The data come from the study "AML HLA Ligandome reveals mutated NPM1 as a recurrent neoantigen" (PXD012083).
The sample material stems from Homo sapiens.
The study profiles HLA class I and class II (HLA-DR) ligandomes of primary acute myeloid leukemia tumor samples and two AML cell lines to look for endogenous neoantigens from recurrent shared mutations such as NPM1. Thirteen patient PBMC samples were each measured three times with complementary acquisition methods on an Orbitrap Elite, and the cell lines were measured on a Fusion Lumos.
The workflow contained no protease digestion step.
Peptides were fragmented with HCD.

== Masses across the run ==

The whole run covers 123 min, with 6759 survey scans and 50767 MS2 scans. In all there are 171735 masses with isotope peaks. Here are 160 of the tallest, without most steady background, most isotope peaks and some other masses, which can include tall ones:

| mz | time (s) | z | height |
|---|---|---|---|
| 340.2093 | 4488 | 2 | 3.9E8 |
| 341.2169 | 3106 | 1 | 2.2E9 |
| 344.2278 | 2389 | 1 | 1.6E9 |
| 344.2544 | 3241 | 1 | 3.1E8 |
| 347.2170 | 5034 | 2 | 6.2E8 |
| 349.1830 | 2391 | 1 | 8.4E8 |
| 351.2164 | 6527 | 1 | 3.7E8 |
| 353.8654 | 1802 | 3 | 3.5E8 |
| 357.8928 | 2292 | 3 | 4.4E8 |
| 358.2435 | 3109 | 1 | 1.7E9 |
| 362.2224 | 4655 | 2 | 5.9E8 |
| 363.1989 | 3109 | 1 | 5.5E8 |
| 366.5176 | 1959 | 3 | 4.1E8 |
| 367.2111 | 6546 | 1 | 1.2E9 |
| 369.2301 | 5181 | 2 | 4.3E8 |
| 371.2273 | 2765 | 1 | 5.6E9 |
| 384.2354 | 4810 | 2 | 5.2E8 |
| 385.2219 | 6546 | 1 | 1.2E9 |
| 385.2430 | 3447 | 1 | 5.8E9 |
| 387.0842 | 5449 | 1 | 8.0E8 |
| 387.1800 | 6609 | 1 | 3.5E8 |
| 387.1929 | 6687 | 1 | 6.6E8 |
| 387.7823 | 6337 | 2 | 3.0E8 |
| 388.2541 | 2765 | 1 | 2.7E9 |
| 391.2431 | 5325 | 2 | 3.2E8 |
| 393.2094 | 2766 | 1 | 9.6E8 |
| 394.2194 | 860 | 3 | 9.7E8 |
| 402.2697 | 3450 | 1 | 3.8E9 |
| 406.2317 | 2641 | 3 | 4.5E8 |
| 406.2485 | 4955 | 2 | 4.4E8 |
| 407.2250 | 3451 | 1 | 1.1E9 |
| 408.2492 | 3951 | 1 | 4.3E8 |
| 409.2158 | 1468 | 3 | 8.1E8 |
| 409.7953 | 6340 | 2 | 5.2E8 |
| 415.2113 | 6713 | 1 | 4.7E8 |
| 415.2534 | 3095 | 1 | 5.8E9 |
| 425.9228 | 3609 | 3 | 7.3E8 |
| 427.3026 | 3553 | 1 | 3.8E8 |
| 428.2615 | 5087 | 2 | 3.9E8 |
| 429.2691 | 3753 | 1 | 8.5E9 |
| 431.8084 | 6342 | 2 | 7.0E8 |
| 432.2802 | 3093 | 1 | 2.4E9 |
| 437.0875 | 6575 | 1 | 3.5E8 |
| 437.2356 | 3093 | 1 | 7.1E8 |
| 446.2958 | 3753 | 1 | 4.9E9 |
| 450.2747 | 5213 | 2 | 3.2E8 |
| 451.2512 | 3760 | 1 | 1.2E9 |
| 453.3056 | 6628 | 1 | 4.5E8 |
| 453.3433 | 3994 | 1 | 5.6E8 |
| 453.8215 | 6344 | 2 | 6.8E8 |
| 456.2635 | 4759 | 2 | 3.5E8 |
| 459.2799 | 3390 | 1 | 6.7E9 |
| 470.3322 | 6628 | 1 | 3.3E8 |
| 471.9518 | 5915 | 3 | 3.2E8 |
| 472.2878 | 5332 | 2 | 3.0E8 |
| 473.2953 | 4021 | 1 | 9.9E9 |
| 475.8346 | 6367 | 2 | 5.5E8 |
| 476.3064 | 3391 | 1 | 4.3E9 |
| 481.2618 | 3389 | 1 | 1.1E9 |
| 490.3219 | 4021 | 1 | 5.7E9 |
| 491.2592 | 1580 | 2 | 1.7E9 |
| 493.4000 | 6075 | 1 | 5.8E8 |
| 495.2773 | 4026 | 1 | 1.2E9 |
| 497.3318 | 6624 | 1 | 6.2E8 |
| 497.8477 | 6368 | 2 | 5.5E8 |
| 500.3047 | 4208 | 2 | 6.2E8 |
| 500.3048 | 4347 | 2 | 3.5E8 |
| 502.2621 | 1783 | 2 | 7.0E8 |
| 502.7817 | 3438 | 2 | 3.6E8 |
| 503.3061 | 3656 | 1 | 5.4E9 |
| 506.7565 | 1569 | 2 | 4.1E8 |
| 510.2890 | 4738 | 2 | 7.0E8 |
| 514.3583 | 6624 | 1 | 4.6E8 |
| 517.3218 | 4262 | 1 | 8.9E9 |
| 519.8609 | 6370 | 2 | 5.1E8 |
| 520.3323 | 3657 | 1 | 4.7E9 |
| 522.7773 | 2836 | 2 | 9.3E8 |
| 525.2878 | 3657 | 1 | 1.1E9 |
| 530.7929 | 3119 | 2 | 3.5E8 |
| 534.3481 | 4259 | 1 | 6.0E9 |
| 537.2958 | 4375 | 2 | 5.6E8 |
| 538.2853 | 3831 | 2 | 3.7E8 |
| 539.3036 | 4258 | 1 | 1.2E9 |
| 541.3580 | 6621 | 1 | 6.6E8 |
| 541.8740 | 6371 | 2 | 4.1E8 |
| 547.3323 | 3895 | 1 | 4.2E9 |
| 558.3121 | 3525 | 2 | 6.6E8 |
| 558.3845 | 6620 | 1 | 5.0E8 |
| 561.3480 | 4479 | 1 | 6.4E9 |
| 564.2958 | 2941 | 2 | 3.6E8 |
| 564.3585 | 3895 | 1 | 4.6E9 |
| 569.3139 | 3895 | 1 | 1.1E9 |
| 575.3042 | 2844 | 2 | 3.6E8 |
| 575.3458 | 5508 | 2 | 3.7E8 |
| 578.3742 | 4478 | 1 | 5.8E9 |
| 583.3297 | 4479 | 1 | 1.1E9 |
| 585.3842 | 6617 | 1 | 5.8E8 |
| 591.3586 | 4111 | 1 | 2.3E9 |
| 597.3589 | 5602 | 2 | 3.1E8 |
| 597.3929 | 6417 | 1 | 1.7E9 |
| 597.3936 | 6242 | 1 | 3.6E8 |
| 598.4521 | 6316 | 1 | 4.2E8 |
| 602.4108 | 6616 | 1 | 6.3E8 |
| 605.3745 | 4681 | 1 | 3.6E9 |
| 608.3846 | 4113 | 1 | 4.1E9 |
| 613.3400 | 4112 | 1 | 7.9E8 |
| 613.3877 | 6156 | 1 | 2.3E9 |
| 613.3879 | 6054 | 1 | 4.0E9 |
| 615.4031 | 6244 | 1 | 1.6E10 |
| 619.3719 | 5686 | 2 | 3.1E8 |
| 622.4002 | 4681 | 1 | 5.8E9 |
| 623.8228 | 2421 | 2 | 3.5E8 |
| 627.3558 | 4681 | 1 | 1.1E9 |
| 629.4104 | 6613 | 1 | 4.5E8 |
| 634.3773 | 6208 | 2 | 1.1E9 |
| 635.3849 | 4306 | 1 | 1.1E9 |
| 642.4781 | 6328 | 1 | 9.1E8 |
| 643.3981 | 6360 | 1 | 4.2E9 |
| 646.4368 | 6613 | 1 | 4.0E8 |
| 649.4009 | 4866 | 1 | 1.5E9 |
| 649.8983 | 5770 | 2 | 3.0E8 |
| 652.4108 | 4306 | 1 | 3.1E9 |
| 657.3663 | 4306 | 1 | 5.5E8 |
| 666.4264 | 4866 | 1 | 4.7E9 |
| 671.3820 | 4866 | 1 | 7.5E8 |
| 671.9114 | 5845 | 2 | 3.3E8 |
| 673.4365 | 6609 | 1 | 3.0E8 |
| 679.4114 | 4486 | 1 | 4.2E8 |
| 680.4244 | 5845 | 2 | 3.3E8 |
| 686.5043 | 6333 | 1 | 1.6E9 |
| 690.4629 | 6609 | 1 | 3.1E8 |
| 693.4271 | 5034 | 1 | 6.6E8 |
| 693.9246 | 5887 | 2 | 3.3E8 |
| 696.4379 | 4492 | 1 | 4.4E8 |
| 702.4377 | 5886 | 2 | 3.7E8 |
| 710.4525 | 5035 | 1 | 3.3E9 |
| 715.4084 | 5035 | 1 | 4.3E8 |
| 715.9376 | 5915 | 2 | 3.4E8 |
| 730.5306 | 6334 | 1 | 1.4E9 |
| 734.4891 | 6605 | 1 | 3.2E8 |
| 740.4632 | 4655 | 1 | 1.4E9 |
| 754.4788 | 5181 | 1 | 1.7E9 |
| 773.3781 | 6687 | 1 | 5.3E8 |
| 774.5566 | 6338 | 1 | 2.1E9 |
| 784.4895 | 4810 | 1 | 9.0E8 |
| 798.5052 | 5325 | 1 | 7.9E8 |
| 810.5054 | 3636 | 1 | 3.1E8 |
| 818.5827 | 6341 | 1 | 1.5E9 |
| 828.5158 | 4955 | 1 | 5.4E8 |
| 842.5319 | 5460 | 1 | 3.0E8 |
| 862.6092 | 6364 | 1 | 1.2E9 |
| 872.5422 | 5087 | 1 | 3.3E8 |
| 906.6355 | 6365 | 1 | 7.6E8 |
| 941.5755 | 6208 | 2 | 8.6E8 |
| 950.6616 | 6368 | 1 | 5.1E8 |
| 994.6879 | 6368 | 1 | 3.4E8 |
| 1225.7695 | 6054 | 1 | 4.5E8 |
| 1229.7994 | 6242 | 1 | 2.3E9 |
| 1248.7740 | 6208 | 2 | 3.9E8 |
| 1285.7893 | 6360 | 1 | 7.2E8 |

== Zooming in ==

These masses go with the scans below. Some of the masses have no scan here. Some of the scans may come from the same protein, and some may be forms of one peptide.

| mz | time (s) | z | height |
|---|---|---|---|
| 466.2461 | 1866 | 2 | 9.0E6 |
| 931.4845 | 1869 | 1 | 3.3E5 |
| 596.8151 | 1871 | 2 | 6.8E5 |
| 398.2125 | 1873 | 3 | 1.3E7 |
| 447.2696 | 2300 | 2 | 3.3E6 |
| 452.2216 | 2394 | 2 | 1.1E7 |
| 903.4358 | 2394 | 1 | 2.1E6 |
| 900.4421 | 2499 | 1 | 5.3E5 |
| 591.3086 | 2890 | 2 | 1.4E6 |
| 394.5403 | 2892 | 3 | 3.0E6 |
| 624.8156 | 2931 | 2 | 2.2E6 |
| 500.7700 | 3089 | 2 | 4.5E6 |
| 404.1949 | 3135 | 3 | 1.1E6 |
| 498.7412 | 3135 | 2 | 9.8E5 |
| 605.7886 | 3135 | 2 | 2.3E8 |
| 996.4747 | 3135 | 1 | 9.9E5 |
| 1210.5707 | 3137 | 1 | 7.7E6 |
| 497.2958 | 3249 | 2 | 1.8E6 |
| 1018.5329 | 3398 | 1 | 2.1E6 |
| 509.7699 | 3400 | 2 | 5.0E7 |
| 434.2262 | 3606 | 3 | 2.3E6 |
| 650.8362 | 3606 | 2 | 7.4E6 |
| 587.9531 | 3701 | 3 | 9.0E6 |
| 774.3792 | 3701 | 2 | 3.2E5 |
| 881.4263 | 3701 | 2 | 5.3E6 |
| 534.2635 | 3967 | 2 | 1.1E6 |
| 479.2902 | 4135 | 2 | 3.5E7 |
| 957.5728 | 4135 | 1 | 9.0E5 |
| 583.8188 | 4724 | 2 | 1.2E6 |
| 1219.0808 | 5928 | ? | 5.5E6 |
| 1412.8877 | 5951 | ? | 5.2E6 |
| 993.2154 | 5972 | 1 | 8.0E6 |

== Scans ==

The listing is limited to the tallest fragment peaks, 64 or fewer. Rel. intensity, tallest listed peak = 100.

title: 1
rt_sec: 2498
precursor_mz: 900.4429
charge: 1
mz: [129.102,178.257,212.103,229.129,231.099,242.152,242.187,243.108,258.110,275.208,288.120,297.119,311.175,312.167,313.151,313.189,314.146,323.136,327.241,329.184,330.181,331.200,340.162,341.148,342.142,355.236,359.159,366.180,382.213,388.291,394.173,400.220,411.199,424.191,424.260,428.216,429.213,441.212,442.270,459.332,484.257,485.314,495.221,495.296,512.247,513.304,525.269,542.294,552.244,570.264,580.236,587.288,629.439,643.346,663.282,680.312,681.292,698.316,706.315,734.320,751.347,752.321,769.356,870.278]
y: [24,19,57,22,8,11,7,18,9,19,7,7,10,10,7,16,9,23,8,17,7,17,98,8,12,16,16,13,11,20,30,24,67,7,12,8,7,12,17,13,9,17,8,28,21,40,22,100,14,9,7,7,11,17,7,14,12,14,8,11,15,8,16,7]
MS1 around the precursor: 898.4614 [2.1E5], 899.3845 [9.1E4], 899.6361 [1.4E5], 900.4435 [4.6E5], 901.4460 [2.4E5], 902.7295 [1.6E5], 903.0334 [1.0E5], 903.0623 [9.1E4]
Best match: AGETPNQAL
How sure: confident, 99%
Source protein: DNA excision repair protein ERCC-1 (ERCC1, P07992)
Ion assignments:
331.200	y3
542.294	y5
643.346	y6
258.110	b3
359.159	b4
698.316	b7
769.356	b8
313.189	y3-H2O
428.216	y4-NH3
525.269	y5-NH3
341.148	b4-H2O
552.244	b6-H2O
681.292	b7-NH3
751.347	b8-H2O
752.321	b8-NH3
288.120	int GET
313.151	int TPN
314.146	int NQA
340.162	int PNQ
411.199	int PNQA
441.212	int TPNQ

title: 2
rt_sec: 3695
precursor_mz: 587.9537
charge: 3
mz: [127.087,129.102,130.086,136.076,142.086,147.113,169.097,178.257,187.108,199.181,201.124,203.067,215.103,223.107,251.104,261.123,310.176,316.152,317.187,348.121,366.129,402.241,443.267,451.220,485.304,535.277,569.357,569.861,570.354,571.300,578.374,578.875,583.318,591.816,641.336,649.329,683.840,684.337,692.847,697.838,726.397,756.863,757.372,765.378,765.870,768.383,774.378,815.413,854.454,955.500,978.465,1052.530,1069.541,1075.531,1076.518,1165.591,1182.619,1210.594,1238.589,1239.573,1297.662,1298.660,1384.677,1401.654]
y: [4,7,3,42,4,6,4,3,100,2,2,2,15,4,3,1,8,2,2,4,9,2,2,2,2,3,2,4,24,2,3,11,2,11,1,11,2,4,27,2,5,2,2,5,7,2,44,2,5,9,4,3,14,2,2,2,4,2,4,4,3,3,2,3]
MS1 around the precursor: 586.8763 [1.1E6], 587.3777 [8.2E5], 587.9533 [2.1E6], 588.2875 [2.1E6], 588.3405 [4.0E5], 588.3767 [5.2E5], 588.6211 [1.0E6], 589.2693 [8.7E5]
Best match: DVYSDLNTQRPYYK
How sure: confident, 99%
Source protein: TYRO protein tyrosine kinase-binding protein (TYROBP, O43914)
Ion assignments:
147.113	y1
310.176	y2
726.397	y5
854.454	y6
955.500	y7
1069.541	y8
535.277	y8++
1182.619	y9
591.816	y9++
1297.662	y10
649.329	y10++
1384.677	y11
692.847	y11++
774.378	y12++
215.103	b2
129.102	y1-H2O
130.086	y1-NH3
1052.530	y8-NH3
1165.591	y9-NH3
683.840	y11-H2O++
684.337	y11-NH3++
765.378	y12-H2O++
765.870	y12-NH3++
187.108	a2
203.067	int SD
223.107	int YS-CO
251.104	int YS
261.123	int PY
316.152	int SDL
348.121	int YSD-H2O
366.129	int YSD
136.076	immonium Y
1298.660	y10 isotope

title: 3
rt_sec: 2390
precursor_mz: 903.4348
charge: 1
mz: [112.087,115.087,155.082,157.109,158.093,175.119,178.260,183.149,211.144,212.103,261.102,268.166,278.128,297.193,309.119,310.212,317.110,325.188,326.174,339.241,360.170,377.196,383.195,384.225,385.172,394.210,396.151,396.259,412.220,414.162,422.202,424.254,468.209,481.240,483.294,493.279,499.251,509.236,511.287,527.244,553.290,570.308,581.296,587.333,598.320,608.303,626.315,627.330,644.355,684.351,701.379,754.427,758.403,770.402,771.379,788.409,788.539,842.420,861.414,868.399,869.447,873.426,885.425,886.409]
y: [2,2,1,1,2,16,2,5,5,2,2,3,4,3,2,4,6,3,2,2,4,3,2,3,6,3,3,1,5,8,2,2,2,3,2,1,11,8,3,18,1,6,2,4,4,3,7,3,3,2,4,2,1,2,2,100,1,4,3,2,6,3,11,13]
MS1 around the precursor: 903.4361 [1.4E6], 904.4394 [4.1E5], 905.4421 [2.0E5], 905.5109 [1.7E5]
Best match: DSGGPLVCR
How sure: confident, 99%
Source protein: Serine protease 57 (PRSS57, Q6UWY2) (or a close relative)
Ion assignments:
175.119	y1
278.128	y2
377.196	y3
587.333	y5
644.355	y6
701.379	y7
788.409	y8
317.110	b4
414.162	b5
527.244	b6
626.315	b7
157.109	y1-H2O
570.308	y5-NH3
627.330	y6-NH3
684.351	y7-NH3
770.402	y8-H2O
771.379	y8-NH3
396.151	b5-H2O
509.236	b6-H2O
608.303	b7-H2O
499.251	a6
598.320	a7
885.425	parent-H2O
886.409	parent-NH3
155.082	int GP
183.149	int PL-CO
211.144	int PL
212.103	int GGP
268.166	int GPL
310.212	int PLV
325.188	int GGPL
112.087	immonium R-NH3

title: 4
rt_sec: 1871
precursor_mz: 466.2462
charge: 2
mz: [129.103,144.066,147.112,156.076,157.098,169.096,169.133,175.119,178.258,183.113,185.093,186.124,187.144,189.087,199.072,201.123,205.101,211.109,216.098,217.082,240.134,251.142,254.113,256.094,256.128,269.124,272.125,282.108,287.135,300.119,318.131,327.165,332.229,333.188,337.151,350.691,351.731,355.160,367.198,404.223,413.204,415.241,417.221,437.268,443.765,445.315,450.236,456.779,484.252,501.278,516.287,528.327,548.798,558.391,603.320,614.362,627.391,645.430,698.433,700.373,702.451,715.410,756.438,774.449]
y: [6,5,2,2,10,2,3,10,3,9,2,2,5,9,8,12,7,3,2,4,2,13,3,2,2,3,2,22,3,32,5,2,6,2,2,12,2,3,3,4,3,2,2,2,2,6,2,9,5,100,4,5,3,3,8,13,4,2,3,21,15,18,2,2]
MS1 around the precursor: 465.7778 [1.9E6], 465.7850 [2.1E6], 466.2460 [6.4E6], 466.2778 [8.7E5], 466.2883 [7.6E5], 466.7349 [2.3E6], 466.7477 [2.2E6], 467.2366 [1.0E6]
Best match: DTTLPASAR
How sure: confident, 99%
Source protein: Hyaluronan mediated motility receptor (HMMR, O75330)
Ion assignments:
175.119	y1
333.188	y3
404.223	y4
501.278	y5
251.142	y5++
614.362	y6
715.410	y7
217.082	b2
318.131	b3
484.252	y5-NH3
199.072	b2-H2O
300.119	b3-H2O
413.204	b4-H2O
189.087	a2
169.096	int PA
256.128	int PAS
327.165	int PASA

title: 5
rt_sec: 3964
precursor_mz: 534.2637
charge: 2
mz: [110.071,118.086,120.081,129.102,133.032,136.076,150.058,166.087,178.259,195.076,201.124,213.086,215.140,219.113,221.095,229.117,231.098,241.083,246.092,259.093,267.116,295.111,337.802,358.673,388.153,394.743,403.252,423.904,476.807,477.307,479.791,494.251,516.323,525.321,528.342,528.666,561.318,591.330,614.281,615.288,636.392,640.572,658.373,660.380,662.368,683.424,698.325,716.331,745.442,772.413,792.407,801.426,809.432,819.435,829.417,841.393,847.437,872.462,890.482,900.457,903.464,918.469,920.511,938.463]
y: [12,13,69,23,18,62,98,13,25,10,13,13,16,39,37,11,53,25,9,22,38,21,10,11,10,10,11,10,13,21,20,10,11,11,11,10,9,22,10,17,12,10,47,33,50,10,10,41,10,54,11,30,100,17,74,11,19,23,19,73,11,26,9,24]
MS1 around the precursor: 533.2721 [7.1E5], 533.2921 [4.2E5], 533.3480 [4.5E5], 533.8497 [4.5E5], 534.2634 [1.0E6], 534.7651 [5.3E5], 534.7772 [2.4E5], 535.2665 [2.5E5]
Best match: EEFARTLAM
How sure: confident, 99%
Source protein: Replication factor C subunit 1 (RFC1, P35251)
Ion assignments:
150.058	y1
221.095	y2
591.330	y5
662.368	y6
809.432	y7
259.093	b2
847.437	b7
918.469	b8
792.407	y7-NH3
241.083	b2-H2O
388.153	b3-H2O
615.288	b5-H2O
716.331	b6-H2O
358.673	b6-H2O++
829.417	b7-H2O
900.457	b8-H2O
231.098	a2
819.435	a7
215.140	int TL
219.113	int FA
120.081	immonium F

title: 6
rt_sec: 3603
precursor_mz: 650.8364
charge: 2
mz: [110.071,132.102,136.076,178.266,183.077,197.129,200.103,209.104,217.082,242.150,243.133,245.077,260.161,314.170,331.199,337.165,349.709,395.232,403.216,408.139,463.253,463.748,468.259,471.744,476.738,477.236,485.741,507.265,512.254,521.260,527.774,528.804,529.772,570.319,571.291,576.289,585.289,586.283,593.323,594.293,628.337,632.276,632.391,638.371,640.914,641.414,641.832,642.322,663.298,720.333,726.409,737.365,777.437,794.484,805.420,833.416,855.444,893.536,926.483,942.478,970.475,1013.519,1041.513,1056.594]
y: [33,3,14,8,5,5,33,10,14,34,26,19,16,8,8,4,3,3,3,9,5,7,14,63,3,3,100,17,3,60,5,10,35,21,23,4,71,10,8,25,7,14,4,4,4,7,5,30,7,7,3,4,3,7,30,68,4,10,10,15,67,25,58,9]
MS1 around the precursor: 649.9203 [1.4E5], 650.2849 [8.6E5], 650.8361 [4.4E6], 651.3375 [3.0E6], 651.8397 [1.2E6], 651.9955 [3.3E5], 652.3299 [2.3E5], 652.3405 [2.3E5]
Best match: DEYVRGLHAQL
How sure: confident, 99%
Source protein: TNFAIP3-interacting protein 2 (TNIP2, Q8NFZ5)
Ion assignments:
132.102	y1
260.161	y2
331.199	y3
468.259	y4
893.536	y8
1056.594	y9
528.804	y9++
593.323	y10++
245.077	b2
408.139	b3
720.333	b6
833.416	b7
970.475	b8
485.741	b8++
1041.513	b9
521.260	b9++
585.289	b10++
242.150	y2-H2O
243.133	y2-NH3
314.170	y3-NH3
777.437	y7-NH3
476.738	b8-H2O++
512.254	b9-H2O++
576.289	b10-H2O++
217.082	a2
805.420	a7
942.478	a8
1013.519	a9
641.832	parent-H2O++
642.322	parent-NH3++
200.103	int AQ
209.104	int HA
337.165	int HAQ
110.071	immonium H
136.076	immonium Y
477.236	b8-H2O++ isotope

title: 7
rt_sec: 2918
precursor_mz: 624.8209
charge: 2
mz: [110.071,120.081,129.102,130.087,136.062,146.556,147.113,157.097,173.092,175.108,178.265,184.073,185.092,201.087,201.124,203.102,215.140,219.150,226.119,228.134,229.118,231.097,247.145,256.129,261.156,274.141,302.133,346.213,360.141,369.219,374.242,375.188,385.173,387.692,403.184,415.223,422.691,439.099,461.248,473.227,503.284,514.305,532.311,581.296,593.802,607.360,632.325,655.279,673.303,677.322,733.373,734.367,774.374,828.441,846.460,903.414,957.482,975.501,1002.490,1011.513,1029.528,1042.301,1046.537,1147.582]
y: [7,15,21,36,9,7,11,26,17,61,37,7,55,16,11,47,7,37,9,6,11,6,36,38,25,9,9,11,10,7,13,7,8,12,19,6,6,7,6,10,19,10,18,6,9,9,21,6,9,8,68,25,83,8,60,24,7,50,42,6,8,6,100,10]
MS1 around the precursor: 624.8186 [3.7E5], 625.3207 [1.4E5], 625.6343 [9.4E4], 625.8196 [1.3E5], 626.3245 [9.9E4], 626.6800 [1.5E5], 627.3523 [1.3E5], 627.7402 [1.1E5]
Best match: TTAELTEEINK
How sure: confident, 99%
Source protein: Hyaluronan mediated motility receptor (HMMR, O75330)
Ion assignments:
147.113	y1
261.156	y2
374.242	y3
503.284	y4
632.325	y5
733.373	y6
846.460	y7
975.501	y8
1046.537	y9
1147.582	y10
203.102	b2
274.141	b3
403.184	b4
129.102	y1-H2O
130.087	y1-NH3
828.441	y7-H2O
415.223	y7-NH3++
957.482	y8-H2O
185.092	b2-H2O
256.129	b3-H2O
385.173	b4-H2O
175.108	a2
375.188	a4
173.092	int TA
201.087	int AE
215.140	int LT
228.134	int IN
231.097	int TE
302.133	int TAE
360.141	int TEE
473.227	int ELTE
Further peaks fit a co-eluting peptide: FVVEPSEATNR (2+, m/z 624.81): b2 247.145, b3 346.213, y4 461.248, y6 677.322, y7 774.374, y8 903.414, y9 1002.490

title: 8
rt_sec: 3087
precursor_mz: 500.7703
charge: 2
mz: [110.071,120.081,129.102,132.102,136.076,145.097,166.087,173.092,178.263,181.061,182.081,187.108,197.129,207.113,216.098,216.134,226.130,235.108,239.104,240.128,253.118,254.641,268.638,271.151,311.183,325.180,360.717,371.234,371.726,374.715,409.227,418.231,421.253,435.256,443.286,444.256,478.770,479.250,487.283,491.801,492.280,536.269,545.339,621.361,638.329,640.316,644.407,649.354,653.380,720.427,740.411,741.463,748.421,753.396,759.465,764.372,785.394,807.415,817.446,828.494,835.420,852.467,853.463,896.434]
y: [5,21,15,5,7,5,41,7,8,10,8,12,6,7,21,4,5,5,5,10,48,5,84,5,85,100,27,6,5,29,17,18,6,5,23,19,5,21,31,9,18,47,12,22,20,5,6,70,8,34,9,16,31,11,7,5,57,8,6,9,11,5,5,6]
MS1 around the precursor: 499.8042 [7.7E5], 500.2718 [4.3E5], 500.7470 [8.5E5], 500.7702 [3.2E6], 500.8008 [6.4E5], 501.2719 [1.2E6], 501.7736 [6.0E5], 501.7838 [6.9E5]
Best match: NRAHGLVSF
How sure: confident, 99%
Source protein: Serine protease 57 (PRSS57, Q6UWY2)
Ion assignments:
166.087	y1
253.118	y2
271.151	b2
479.250	b4
240.128	b4++
536.269	b5
268.638	b5++
649.354	b6
325.180	b6++
748.421	b7
374.715	b7++
418.231	b8++
235.108	y2-H2O
817.446	b8-H2O
409.227	b8-H2O++
621.361	a6
720.427	a7
187.108	int VS
110.071	immonium H
120.081	immonium F

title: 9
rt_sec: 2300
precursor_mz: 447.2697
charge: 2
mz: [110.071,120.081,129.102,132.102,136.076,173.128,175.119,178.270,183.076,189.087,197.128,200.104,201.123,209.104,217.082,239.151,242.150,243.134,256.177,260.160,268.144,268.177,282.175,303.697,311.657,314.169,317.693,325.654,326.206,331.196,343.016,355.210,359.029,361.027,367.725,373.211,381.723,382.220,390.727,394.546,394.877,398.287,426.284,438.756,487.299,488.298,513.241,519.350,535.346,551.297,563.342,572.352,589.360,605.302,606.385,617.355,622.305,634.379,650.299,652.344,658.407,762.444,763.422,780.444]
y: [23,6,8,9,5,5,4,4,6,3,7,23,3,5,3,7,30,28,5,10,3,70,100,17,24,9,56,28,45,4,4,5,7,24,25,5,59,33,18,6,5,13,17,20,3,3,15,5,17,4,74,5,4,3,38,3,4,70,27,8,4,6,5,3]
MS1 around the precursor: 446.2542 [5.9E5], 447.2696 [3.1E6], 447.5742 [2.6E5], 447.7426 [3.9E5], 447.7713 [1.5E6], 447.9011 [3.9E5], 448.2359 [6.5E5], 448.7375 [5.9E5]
Compared with scan 6, this peptide measures about 407.13 Da lighter. The peaks in common include scan 6's y1, y2 and y3. Moved by the same mass, divided by the ion's charge: scan 6's b7 to 426.284 (b4 here), b8 to 563.342 (b5 here), b8++ to 282.175 (b5++ here), b9 to 634.379 (b6 here), b9++ to 317.693 (b6++ here).
Best match: VRGLHAQL
How sure: confident, 99%
Source protein: TNFAIP3-interacting protein 2 (TNIP2, Q8NFZ5)
Ion assignments:
132.102	y1
260.160	y2
331.196	y3
256.177	b2
426.284	b4
563.342	b5
282.175	b5++
634.379	b6
317.693	b6++
762.444	b7
381.723	b7++
242.150	y2-H2O
243.134	y2-NH3
314.169	y3-NH3
239.151	b2-NH3
617.355	b6-NH3
373.211	b7-NH3++
398.287	a4
535.346	a5
606.385	a6
438.756	parent-NH3++
200.104	int AQ
209.104	int HA
110.071	immonium H

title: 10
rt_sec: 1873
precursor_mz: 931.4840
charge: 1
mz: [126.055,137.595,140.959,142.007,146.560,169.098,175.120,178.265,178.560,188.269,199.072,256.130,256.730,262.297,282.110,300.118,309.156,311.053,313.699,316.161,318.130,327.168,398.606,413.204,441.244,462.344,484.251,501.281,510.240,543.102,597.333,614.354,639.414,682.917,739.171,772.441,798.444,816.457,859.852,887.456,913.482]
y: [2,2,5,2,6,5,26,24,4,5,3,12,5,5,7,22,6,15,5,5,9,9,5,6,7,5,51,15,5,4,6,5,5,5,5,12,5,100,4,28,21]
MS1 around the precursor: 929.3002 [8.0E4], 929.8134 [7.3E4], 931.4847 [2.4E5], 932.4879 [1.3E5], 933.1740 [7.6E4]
Same neutral mass as scan 4, at another charge and at about the same time. Shared peaks include scan 4's b3, y1, y5 and y6.
Best match: DTTLPASAR
How sure: confident, 98%
Source protein: Hyaluronan mediated motility receptor (HMMR, O75330)
Ion assignments:
175.120	y1
501.281	y5
614.354	y6
816.457	y8
318.130	b3
484.251	y5-NH3
597.333	y6-NH3
798.444	y8-H2O
413.204	b4-H2O
913.482	parent-H2O
169.098	int PA
256.130	int PAS
327.168	int PASA

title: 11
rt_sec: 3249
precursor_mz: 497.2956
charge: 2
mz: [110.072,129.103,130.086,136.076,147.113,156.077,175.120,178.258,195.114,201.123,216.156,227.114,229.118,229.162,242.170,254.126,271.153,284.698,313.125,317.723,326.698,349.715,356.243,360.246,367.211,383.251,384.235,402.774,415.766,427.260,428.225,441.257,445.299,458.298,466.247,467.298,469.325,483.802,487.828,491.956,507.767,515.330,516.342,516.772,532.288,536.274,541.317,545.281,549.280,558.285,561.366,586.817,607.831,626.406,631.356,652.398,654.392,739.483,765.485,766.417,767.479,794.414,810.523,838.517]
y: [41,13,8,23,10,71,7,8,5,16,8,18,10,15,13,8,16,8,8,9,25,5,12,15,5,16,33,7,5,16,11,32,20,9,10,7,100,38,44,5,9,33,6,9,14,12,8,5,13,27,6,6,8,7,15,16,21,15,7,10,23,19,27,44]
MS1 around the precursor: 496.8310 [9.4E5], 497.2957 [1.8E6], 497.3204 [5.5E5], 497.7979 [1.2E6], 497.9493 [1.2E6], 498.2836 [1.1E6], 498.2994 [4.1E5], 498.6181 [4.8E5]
Best match: RVGDLILAH
How sure: fairly confident, 95%
Source protein: mRNA export factor GLE1 (GLE1, Q53GS7)
Ion assignments:
156.077	y1
227.114	y2
428.225	b4
654.392	b6
767.479	b7
838.517	b8
739.483	a7
810.523	a8
110.072	immonium H

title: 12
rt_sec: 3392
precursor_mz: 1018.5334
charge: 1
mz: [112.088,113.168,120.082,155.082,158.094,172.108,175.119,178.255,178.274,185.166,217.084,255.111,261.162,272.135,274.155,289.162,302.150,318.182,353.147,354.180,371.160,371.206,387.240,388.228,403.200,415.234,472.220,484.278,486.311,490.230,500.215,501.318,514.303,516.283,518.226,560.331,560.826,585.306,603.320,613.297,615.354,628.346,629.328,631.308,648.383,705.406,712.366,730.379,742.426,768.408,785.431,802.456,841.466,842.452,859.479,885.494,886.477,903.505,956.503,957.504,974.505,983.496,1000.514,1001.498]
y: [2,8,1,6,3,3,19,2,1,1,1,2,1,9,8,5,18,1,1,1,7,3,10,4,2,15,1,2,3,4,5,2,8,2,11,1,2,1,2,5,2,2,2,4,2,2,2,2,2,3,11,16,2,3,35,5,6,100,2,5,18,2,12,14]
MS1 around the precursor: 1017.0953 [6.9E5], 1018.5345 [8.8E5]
Best match: DTPGFIVNR
How sure: confident, 99%
Source protein: Hydroxyacyl-coenzyme A dehydrogenase, mitochondrial (HADH, Q16836)
Ion assignments:
175.119	y1
289.162	y2
388.228	y3
501.318	y4
648.383	y5
705.406	y6
802.456	y7
903.505	y8
217.084	b2
371.160	b4
518.226	b5
631.308	b6
730.379	b7
785.431	y7-NH3
885.494	y8-H2O
886.477	y8-NH3
353.147	b4-H2O
500.215	b5-H2O
613.297	b6-H2O
712.366	b7-H2O
490.230	a5
1000.514	parent-H2O
1001.498	parent-NH3
155.082	int PG
261.162	int FI
302.150	int PGF
318.182	int GFI
403.200	int TPGF
415.234	int PGFI
514.303	int PGFIV
628.346	int PGFIVN
112.088	immonium R-NH3
120.082	immonium F

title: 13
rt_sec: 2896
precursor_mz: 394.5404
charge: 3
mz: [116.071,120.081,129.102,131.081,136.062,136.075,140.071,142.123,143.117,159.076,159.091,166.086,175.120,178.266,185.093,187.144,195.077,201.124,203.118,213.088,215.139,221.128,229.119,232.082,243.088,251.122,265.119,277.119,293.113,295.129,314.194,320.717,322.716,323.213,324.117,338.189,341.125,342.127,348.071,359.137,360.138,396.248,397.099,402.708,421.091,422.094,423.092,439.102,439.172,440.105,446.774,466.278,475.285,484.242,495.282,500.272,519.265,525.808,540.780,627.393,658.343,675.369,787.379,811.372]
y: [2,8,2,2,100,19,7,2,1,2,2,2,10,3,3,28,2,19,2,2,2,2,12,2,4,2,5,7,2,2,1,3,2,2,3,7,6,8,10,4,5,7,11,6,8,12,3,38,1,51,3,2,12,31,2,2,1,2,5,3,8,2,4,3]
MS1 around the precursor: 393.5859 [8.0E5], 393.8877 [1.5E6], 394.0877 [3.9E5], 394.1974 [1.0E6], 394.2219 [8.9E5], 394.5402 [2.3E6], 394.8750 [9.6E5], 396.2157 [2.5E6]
Best match: TLYEGTWRR
How sure: confident, 99%
Source protein: Calpain-1 catalytic subunit (CAPN1, P07384)
Ion assignments:
175.120	y1
675.369	y5
338.189	y5++
402.708	y6++
484.242	y7++
540.780	y8++
215.139	b2
314.194	y2-NH3
500.272	y3-NH3
658.343	y5-NH3
787.379	y6-NH3
187.144	a2
136.075	immonium Y
159.091	immonium W

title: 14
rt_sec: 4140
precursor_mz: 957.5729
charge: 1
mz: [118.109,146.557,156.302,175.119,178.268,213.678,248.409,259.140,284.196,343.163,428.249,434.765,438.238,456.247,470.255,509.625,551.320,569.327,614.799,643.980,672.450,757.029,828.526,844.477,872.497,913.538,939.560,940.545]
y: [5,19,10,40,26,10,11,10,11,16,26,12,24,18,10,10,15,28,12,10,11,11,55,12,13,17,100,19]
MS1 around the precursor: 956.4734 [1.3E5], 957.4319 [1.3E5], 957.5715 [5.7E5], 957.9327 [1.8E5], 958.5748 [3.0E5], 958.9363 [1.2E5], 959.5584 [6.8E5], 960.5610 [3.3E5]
Best match: EGVGILLTR
How sure: confident, 99%
Source protein: Mitochondrial import inner membrane translocase subunit Tim17-B (TIMM17B, O60830)
Ion assignments:
175.119	y1
672.450	y6
828.526	y8
343.163	b4
456.247	b5
569.327	b6
438.238	b5-H2O
551.320	b6-H2O
428.249	a5
939.560	parent-H2O
940.545	parent-NH3
284.196	int GIL

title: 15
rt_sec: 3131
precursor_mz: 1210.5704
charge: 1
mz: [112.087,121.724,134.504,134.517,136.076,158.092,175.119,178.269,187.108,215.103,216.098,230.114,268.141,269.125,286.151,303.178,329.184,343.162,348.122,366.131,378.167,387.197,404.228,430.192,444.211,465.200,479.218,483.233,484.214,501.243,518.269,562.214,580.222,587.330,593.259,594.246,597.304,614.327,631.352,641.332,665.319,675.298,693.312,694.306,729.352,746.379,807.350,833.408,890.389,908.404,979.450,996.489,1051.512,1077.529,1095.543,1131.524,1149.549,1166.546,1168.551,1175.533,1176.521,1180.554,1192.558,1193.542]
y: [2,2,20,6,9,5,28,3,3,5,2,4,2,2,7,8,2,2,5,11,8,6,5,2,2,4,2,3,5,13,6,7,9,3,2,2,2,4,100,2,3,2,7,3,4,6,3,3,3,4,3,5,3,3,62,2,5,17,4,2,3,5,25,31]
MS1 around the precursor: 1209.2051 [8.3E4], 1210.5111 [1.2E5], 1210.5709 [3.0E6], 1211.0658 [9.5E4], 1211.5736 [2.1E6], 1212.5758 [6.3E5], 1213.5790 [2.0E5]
Against scan 2, the neutral mass is about 551.28 Da lighter. Recurring here: scan 2's b2. Moved by the same mass: scan 2's y5 to 175.119 (y1 here), y6 to 303.178 (y2 here), y7 to 404.228 (y3 here), y8 to 518.269 (y4 here), y9 to 631.352 (y5 here).
Best match: DVYSDLNTQR
How sure: confident, 99%
Source protein: TYRO protein tyrosine kinase-binding protein (TYROBP, O43914)
Ion assignments:
175.119	y1
303.178	y2
404.228	y3
518.269	y4
631.352	y5
746.379	y6
833.408	y7
1095.543	y9
215.103	b2
378.167	b3
465.200	b4
580.222	b5
693.312	b6
807.350	b7
908.404	b8
614.327	y5-NH3
729.352	y6-NH3
979.450	y8-NH3
1077.529	y9-H2O
562.214	b5-H2O
675.298	b6-H2O
890.389	b8-H2O
187.108	a2
665.319	a6
1192.558	parent-H2O
1193.542	parent-NH3
216.098	int NT
230.114	int TQ
329.184	int LNT
343.162	int DLN
348.122	int YSD-H2O
366.131	int YSD
430.192	int SDLN
444.211	int DLNT
112.087	immonium R-NH3
136.076	immonium Y

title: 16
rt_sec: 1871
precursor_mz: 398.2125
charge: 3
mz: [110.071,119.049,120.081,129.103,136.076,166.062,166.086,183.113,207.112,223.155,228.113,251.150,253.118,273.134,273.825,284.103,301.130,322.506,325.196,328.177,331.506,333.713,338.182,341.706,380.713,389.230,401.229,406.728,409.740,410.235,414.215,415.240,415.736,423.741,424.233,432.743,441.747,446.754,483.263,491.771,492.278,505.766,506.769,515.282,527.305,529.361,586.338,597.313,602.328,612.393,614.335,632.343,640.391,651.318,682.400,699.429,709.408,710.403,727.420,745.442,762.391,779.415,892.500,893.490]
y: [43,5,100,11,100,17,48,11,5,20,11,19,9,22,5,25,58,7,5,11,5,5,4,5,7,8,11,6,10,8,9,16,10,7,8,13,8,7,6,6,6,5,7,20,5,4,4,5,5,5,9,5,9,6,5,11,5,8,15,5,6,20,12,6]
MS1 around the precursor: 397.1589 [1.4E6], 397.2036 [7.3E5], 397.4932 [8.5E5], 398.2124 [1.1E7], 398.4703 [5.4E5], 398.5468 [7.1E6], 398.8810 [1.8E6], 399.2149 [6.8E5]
Best match: YHLKRNQSF
How sure: confident, 99%
Source protein: Large ribosomal subunit protein uL15 (RPL27A, P46776)
Ion assignments:
166.086	y1
253.118	y2
651.318	y5
779.415	y6
892.500	y7
446.754	y7++
515.282	y8++
301.130	b2
414.215	b3
406.728	b6++
762.391	y6-NH3
506.769	y8-NH3++
505.766	b8-NH3++
273.134	a2
223.155	int HL-CO
251.150	int HL
527.305	int KRNQ
110.071	immonium H
120.081	immonium F
136.076	immonium Y

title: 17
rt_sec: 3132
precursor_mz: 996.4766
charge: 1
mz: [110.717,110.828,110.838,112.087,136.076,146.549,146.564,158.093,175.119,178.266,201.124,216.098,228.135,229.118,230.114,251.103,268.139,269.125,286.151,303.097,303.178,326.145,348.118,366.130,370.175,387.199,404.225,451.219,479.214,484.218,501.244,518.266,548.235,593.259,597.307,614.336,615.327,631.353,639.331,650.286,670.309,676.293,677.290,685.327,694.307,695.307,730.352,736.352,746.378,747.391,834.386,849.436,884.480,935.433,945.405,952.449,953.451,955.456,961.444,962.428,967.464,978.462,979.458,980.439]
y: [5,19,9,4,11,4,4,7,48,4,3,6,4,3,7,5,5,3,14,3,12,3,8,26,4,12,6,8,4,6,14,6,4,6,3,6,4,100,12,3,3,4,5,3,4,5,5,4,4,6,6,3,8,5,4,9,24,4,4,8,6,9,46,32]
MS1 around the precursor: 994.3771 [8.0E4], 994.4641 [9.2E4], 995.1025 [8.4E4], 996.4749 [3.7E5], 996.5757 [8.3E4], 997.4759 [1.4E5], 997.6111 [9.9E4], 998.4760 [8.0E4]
Relative to scan 15, the neutral mass is about 214.09 Da lighter. The peaks in common include scan 15's y1, y2, y3, y4, y5 and y6. Moved by the same mass: scan 15's b4 to 251.103 (b2 here), b5 to 366.130 (b3 here), b6 to 479.214 (b4 here), b7 to 593.259 (b5 here), b8 to 694.307 (b6 here).
Best match: YSDLNTQR
How sure: confident, 99%
Source protein: TYRO protein tyrosine kinase-binding protein (TYROBP, O43914)
Ion assignments:
175.119	y1
303.178	y2
404.225	y3
518.266	y4
631.353	y5
746.378	y6
251.103	b2
366.130	b3
479.214	b4
593.259	b5
694.307	b6
501.244	y4-NH3
676.293	b6-H2O
451.219	a4
978.462	parent-H2O
979.458	parent-NH3
201.124	int DL-CO
216.098	int NT
228.135	int LN
229.118	int DL
230.114	int TQ
112.087	immonium R-NH3
136.076	immonium Y

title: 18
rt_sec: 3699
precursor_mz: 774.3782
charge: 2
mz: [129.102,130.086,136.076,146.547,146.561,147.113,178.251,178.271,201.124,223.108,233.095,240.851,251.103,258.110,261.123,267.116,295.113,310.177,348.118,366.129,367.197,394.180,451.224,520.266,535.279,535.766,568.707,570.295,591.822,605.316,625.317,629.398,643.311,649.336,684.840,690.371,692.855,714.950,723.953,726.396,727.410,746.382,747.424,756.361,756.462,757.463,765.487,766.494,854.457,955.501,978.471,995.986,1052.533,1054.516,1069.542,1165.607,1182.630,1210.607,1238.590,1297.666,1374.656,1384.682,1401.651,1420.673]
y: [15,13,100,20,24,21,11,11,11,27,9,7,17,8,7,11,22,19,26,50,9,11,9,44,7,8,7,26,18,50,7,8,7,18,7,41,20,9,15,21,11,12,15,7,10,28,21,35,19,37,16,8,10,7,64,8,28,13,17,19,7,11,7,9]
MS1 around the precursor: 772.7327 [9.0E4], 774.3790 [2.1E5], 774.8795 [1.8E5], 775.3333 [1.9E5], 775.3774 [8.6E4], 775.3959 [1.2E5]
Against scan 2, this peptide measures about 214.10 Da lighter. Shared peaks include scan 2's y8, y8++, y9, y9++, y10, y10++, y11 and y11++.
Best match: YSDLNTQRPYYK
How sure: confident, 99%
Source protein: TYRO protein tyrosine kinase-binding protein (TYROBP, O43914)
Ion assignments:
147.113	y1
310.177	y2
570.295	y4
726.396	y5
854.457	y6
955.501	y7
1069.542	y8
535.279	y8++
1182.630	y9
591.822	y9++
1297.666	y10
649.336	y10++
1384.682	y11
692.855	y11++
251.103	b2
366.129	b3
978.471	b8
1238.590	b10
1401.651	b11
129.102	y1-H2O
130.086	y1-NH3
1052.533	y8-NH3
1165.607	y9-NH3
233.095	b2-H2O
348.118	b3-H2O
223.108	a2
261.123	int PY
136.076	immonium Y

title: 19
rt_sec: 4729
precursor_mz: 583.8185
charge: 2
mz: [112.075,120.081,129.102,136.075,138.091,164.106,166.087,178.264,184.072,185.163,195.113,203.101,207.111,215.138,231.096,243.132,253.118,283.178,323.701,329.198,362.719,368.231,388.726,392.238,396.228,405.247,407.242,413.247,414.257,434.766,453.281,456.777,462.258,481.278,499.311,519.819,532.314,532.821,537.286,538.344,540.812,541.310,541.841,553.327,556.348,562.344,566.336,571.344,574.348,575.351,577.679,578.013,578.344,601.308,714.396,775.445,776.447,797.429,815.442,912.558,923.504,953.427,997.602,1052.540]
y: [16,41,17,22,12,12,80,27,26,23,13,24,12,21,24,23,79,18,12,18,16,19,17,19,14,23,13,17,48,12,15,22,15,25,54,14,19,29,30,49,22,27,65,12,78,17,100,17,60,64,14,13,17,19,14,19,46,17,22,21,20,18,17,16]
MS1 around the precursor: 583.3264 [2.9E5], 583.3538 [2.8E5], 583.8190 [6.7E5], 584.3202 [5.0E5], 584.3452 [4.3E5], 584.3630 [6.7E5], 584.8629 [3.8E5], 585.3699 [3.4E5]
Best match: TEIKEITVSF
How sure: confident, 99%
Source protein: Hyaluronan mediated motility receptor (HMMR, O75330)
Ion assignments:
166.087	y1
253.118	y2
231.096	b2
601.308	b5
714.396	b6
815.442	b7
797.429	b7-H2O
203.101	a2
120.081	immonium F

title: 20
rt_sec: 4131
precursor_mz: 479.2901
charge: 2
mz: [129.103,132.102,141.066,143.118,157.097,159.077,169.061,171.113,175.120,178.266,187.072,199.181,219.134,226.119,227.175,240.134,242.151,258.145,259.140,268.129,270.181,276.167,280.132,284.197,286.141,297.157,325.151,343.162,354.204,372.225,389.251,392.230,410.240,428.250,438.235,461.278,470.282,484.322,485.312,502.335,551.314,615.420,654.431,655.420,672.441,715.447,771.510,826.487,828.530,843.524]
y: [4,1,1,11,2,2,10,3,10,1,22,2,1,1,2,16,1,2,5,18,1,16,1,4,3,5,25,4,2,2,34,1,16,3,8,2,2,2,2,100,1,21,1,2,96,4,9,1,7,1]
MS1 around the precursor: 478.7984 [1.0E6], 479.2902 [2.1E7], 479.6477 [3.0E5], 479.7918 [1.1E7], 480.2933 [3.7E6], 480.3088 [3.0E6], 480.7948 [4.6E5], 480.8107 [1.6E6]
Same neutral mass as scan 14, in a different charge state and at about the same time. Shared peaks include scan 14's b4, y1, y6 and y8.
Best match: EGVGILLTR
How sure: confident, 99%
Source protein: Mitochondrial import inner membrane translocase subunit Tim17-B (TIMM17B, O60830)
Ion assignments:
175.120	y1
276.167	y2
389.251	y3
502.335	y4
615.420	y5
672.441	y6
771.510	y7
828.530	y8
187.072	b2
286.141	b3
343.162	b4
259.140	y2-NH3
372.225	y3-NH3
484.322	y4-H2O
485.312	y4-NH3
654.431	y6-H2O
655.420	y6-NH3
169.061	b2-H2O
268.129	b3-H2O
325.151	b4-H2O
438.235	b5-H2O
551.314	b6-H2O
159.077	a2
258.145	a3
470.282	parent-H2O++
129.103	int GV-CO
143.118	int GI-CO
157.097	int GV
171.113	int GI
199.181	int IL-CO
227.175	int IL
270.181	int VGI
284.197	int GIL

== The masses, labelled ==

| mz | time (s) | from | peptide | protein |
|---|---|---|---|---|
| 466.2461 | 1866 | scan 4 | DTTLPASAR | HMMR |
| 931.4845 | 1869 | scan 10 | DTTLPASAR | HMMR |
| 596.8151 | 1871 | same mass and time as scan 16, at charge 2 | YHLKRNQSF | RPL27A |
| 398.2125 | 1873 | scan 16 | YHLKRNQSF | RPL27A |
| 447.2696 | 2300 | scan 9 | VRGLHAQL | TNIP2 |
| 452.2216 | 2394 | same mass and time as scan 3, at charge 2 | DSGGPLVCR | PRSS57 (or a close relative) |
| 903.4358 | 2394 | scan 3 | DSGGPLVCR | PRSS57 (or a close relative) |
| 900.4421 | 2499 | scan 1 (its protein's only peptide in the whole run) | AGETPNQAL | ERCC1 (rests on one peptide) |
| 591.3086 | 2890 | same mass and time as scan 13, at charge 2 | TLYEGTWRR | CAPN1 |
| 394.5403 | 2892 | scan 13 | TLYEGTWRR | CAPN1 |
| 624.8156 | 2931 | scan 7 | TTAELTEEINK | HMMR |
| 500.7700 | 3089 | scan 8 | NRAHGLVSF | PRSS57 |
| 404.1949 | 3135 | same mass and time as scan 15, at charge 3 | DVYSDLNTQR | TYROBP |
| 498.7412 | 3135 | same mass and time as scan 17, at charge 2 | YSDLNTQR | TYROBP |
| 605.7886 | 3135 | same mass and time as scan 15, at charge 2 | DVYSDLNTQR | TYROBP |
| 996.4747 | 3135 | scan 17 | YSDLNTQR | TYROBP |
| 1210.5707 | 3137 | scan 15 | DVYSDLNTQR | TYROBP |
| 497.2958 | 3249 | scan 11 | RVGDLILAH | GLE1 |
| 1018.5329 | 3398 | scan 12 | DTPGFIVNR | HADH |
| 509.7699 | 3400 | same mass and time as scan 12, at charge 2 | DTPGFIVNR | HADH |
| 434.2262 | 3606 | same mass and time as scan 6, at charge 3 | DEYVRGLHAQL | TNIP2 |
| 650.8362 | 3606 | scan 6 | DEYVRGLHAQL | TNIP2 |
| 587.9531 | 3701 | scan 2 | DVYSDLNTQRPYYK | TYROBP |
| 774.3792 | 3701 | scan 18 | YSDLNTQRPYYK | TYROBP |
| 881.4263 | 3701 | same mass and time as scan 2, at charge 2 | DVYSDLNTQRPYYK | TYROBP |
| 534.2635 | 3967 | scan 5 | EEFARTLAM | RFC1 |
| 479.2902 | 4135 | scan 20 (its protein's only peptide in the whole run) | EGVGILLTR | TIMM17B (rests on one peptide) |
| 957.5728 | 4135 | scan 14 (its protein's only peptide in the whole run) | EGVGILLTR | TIMM17B (rests on one peptide) |
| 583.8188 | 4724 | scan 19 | TEIKEITVSF | HMMR |
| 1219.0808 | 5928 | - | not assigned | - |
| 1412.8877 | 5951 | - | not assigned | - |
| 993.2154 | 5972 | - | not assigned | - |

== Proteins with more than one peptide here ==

- Scans 2, 15, 17 and 18: 4 peptides of TYRO protein tyrosine kinase-binding protein (TYROBP, O43914). These scans cover residues 100-113 of its 113 residues.
- Scans 3 and 8: 2 peptides of Serine protease 57 (PRSS57, Q6UWY2). These scans cover residues 217-234 of its 283 residues. 1 of the peptides could also come from a close relative.
- Scans 4, 7, 10 and 19: 3 peptides of Hyaluronan mediated motility receptor (HMMR, O75330). These scans cover residues 59-67, 524-533 and 568-578 of its 724 residues.
- Scans 6 and 9: 2 peptides of TNFAIP3-interacting protein 2 (TNIP2, Q8NFZ5). These scans cover residues 235-245 of its 429 residues.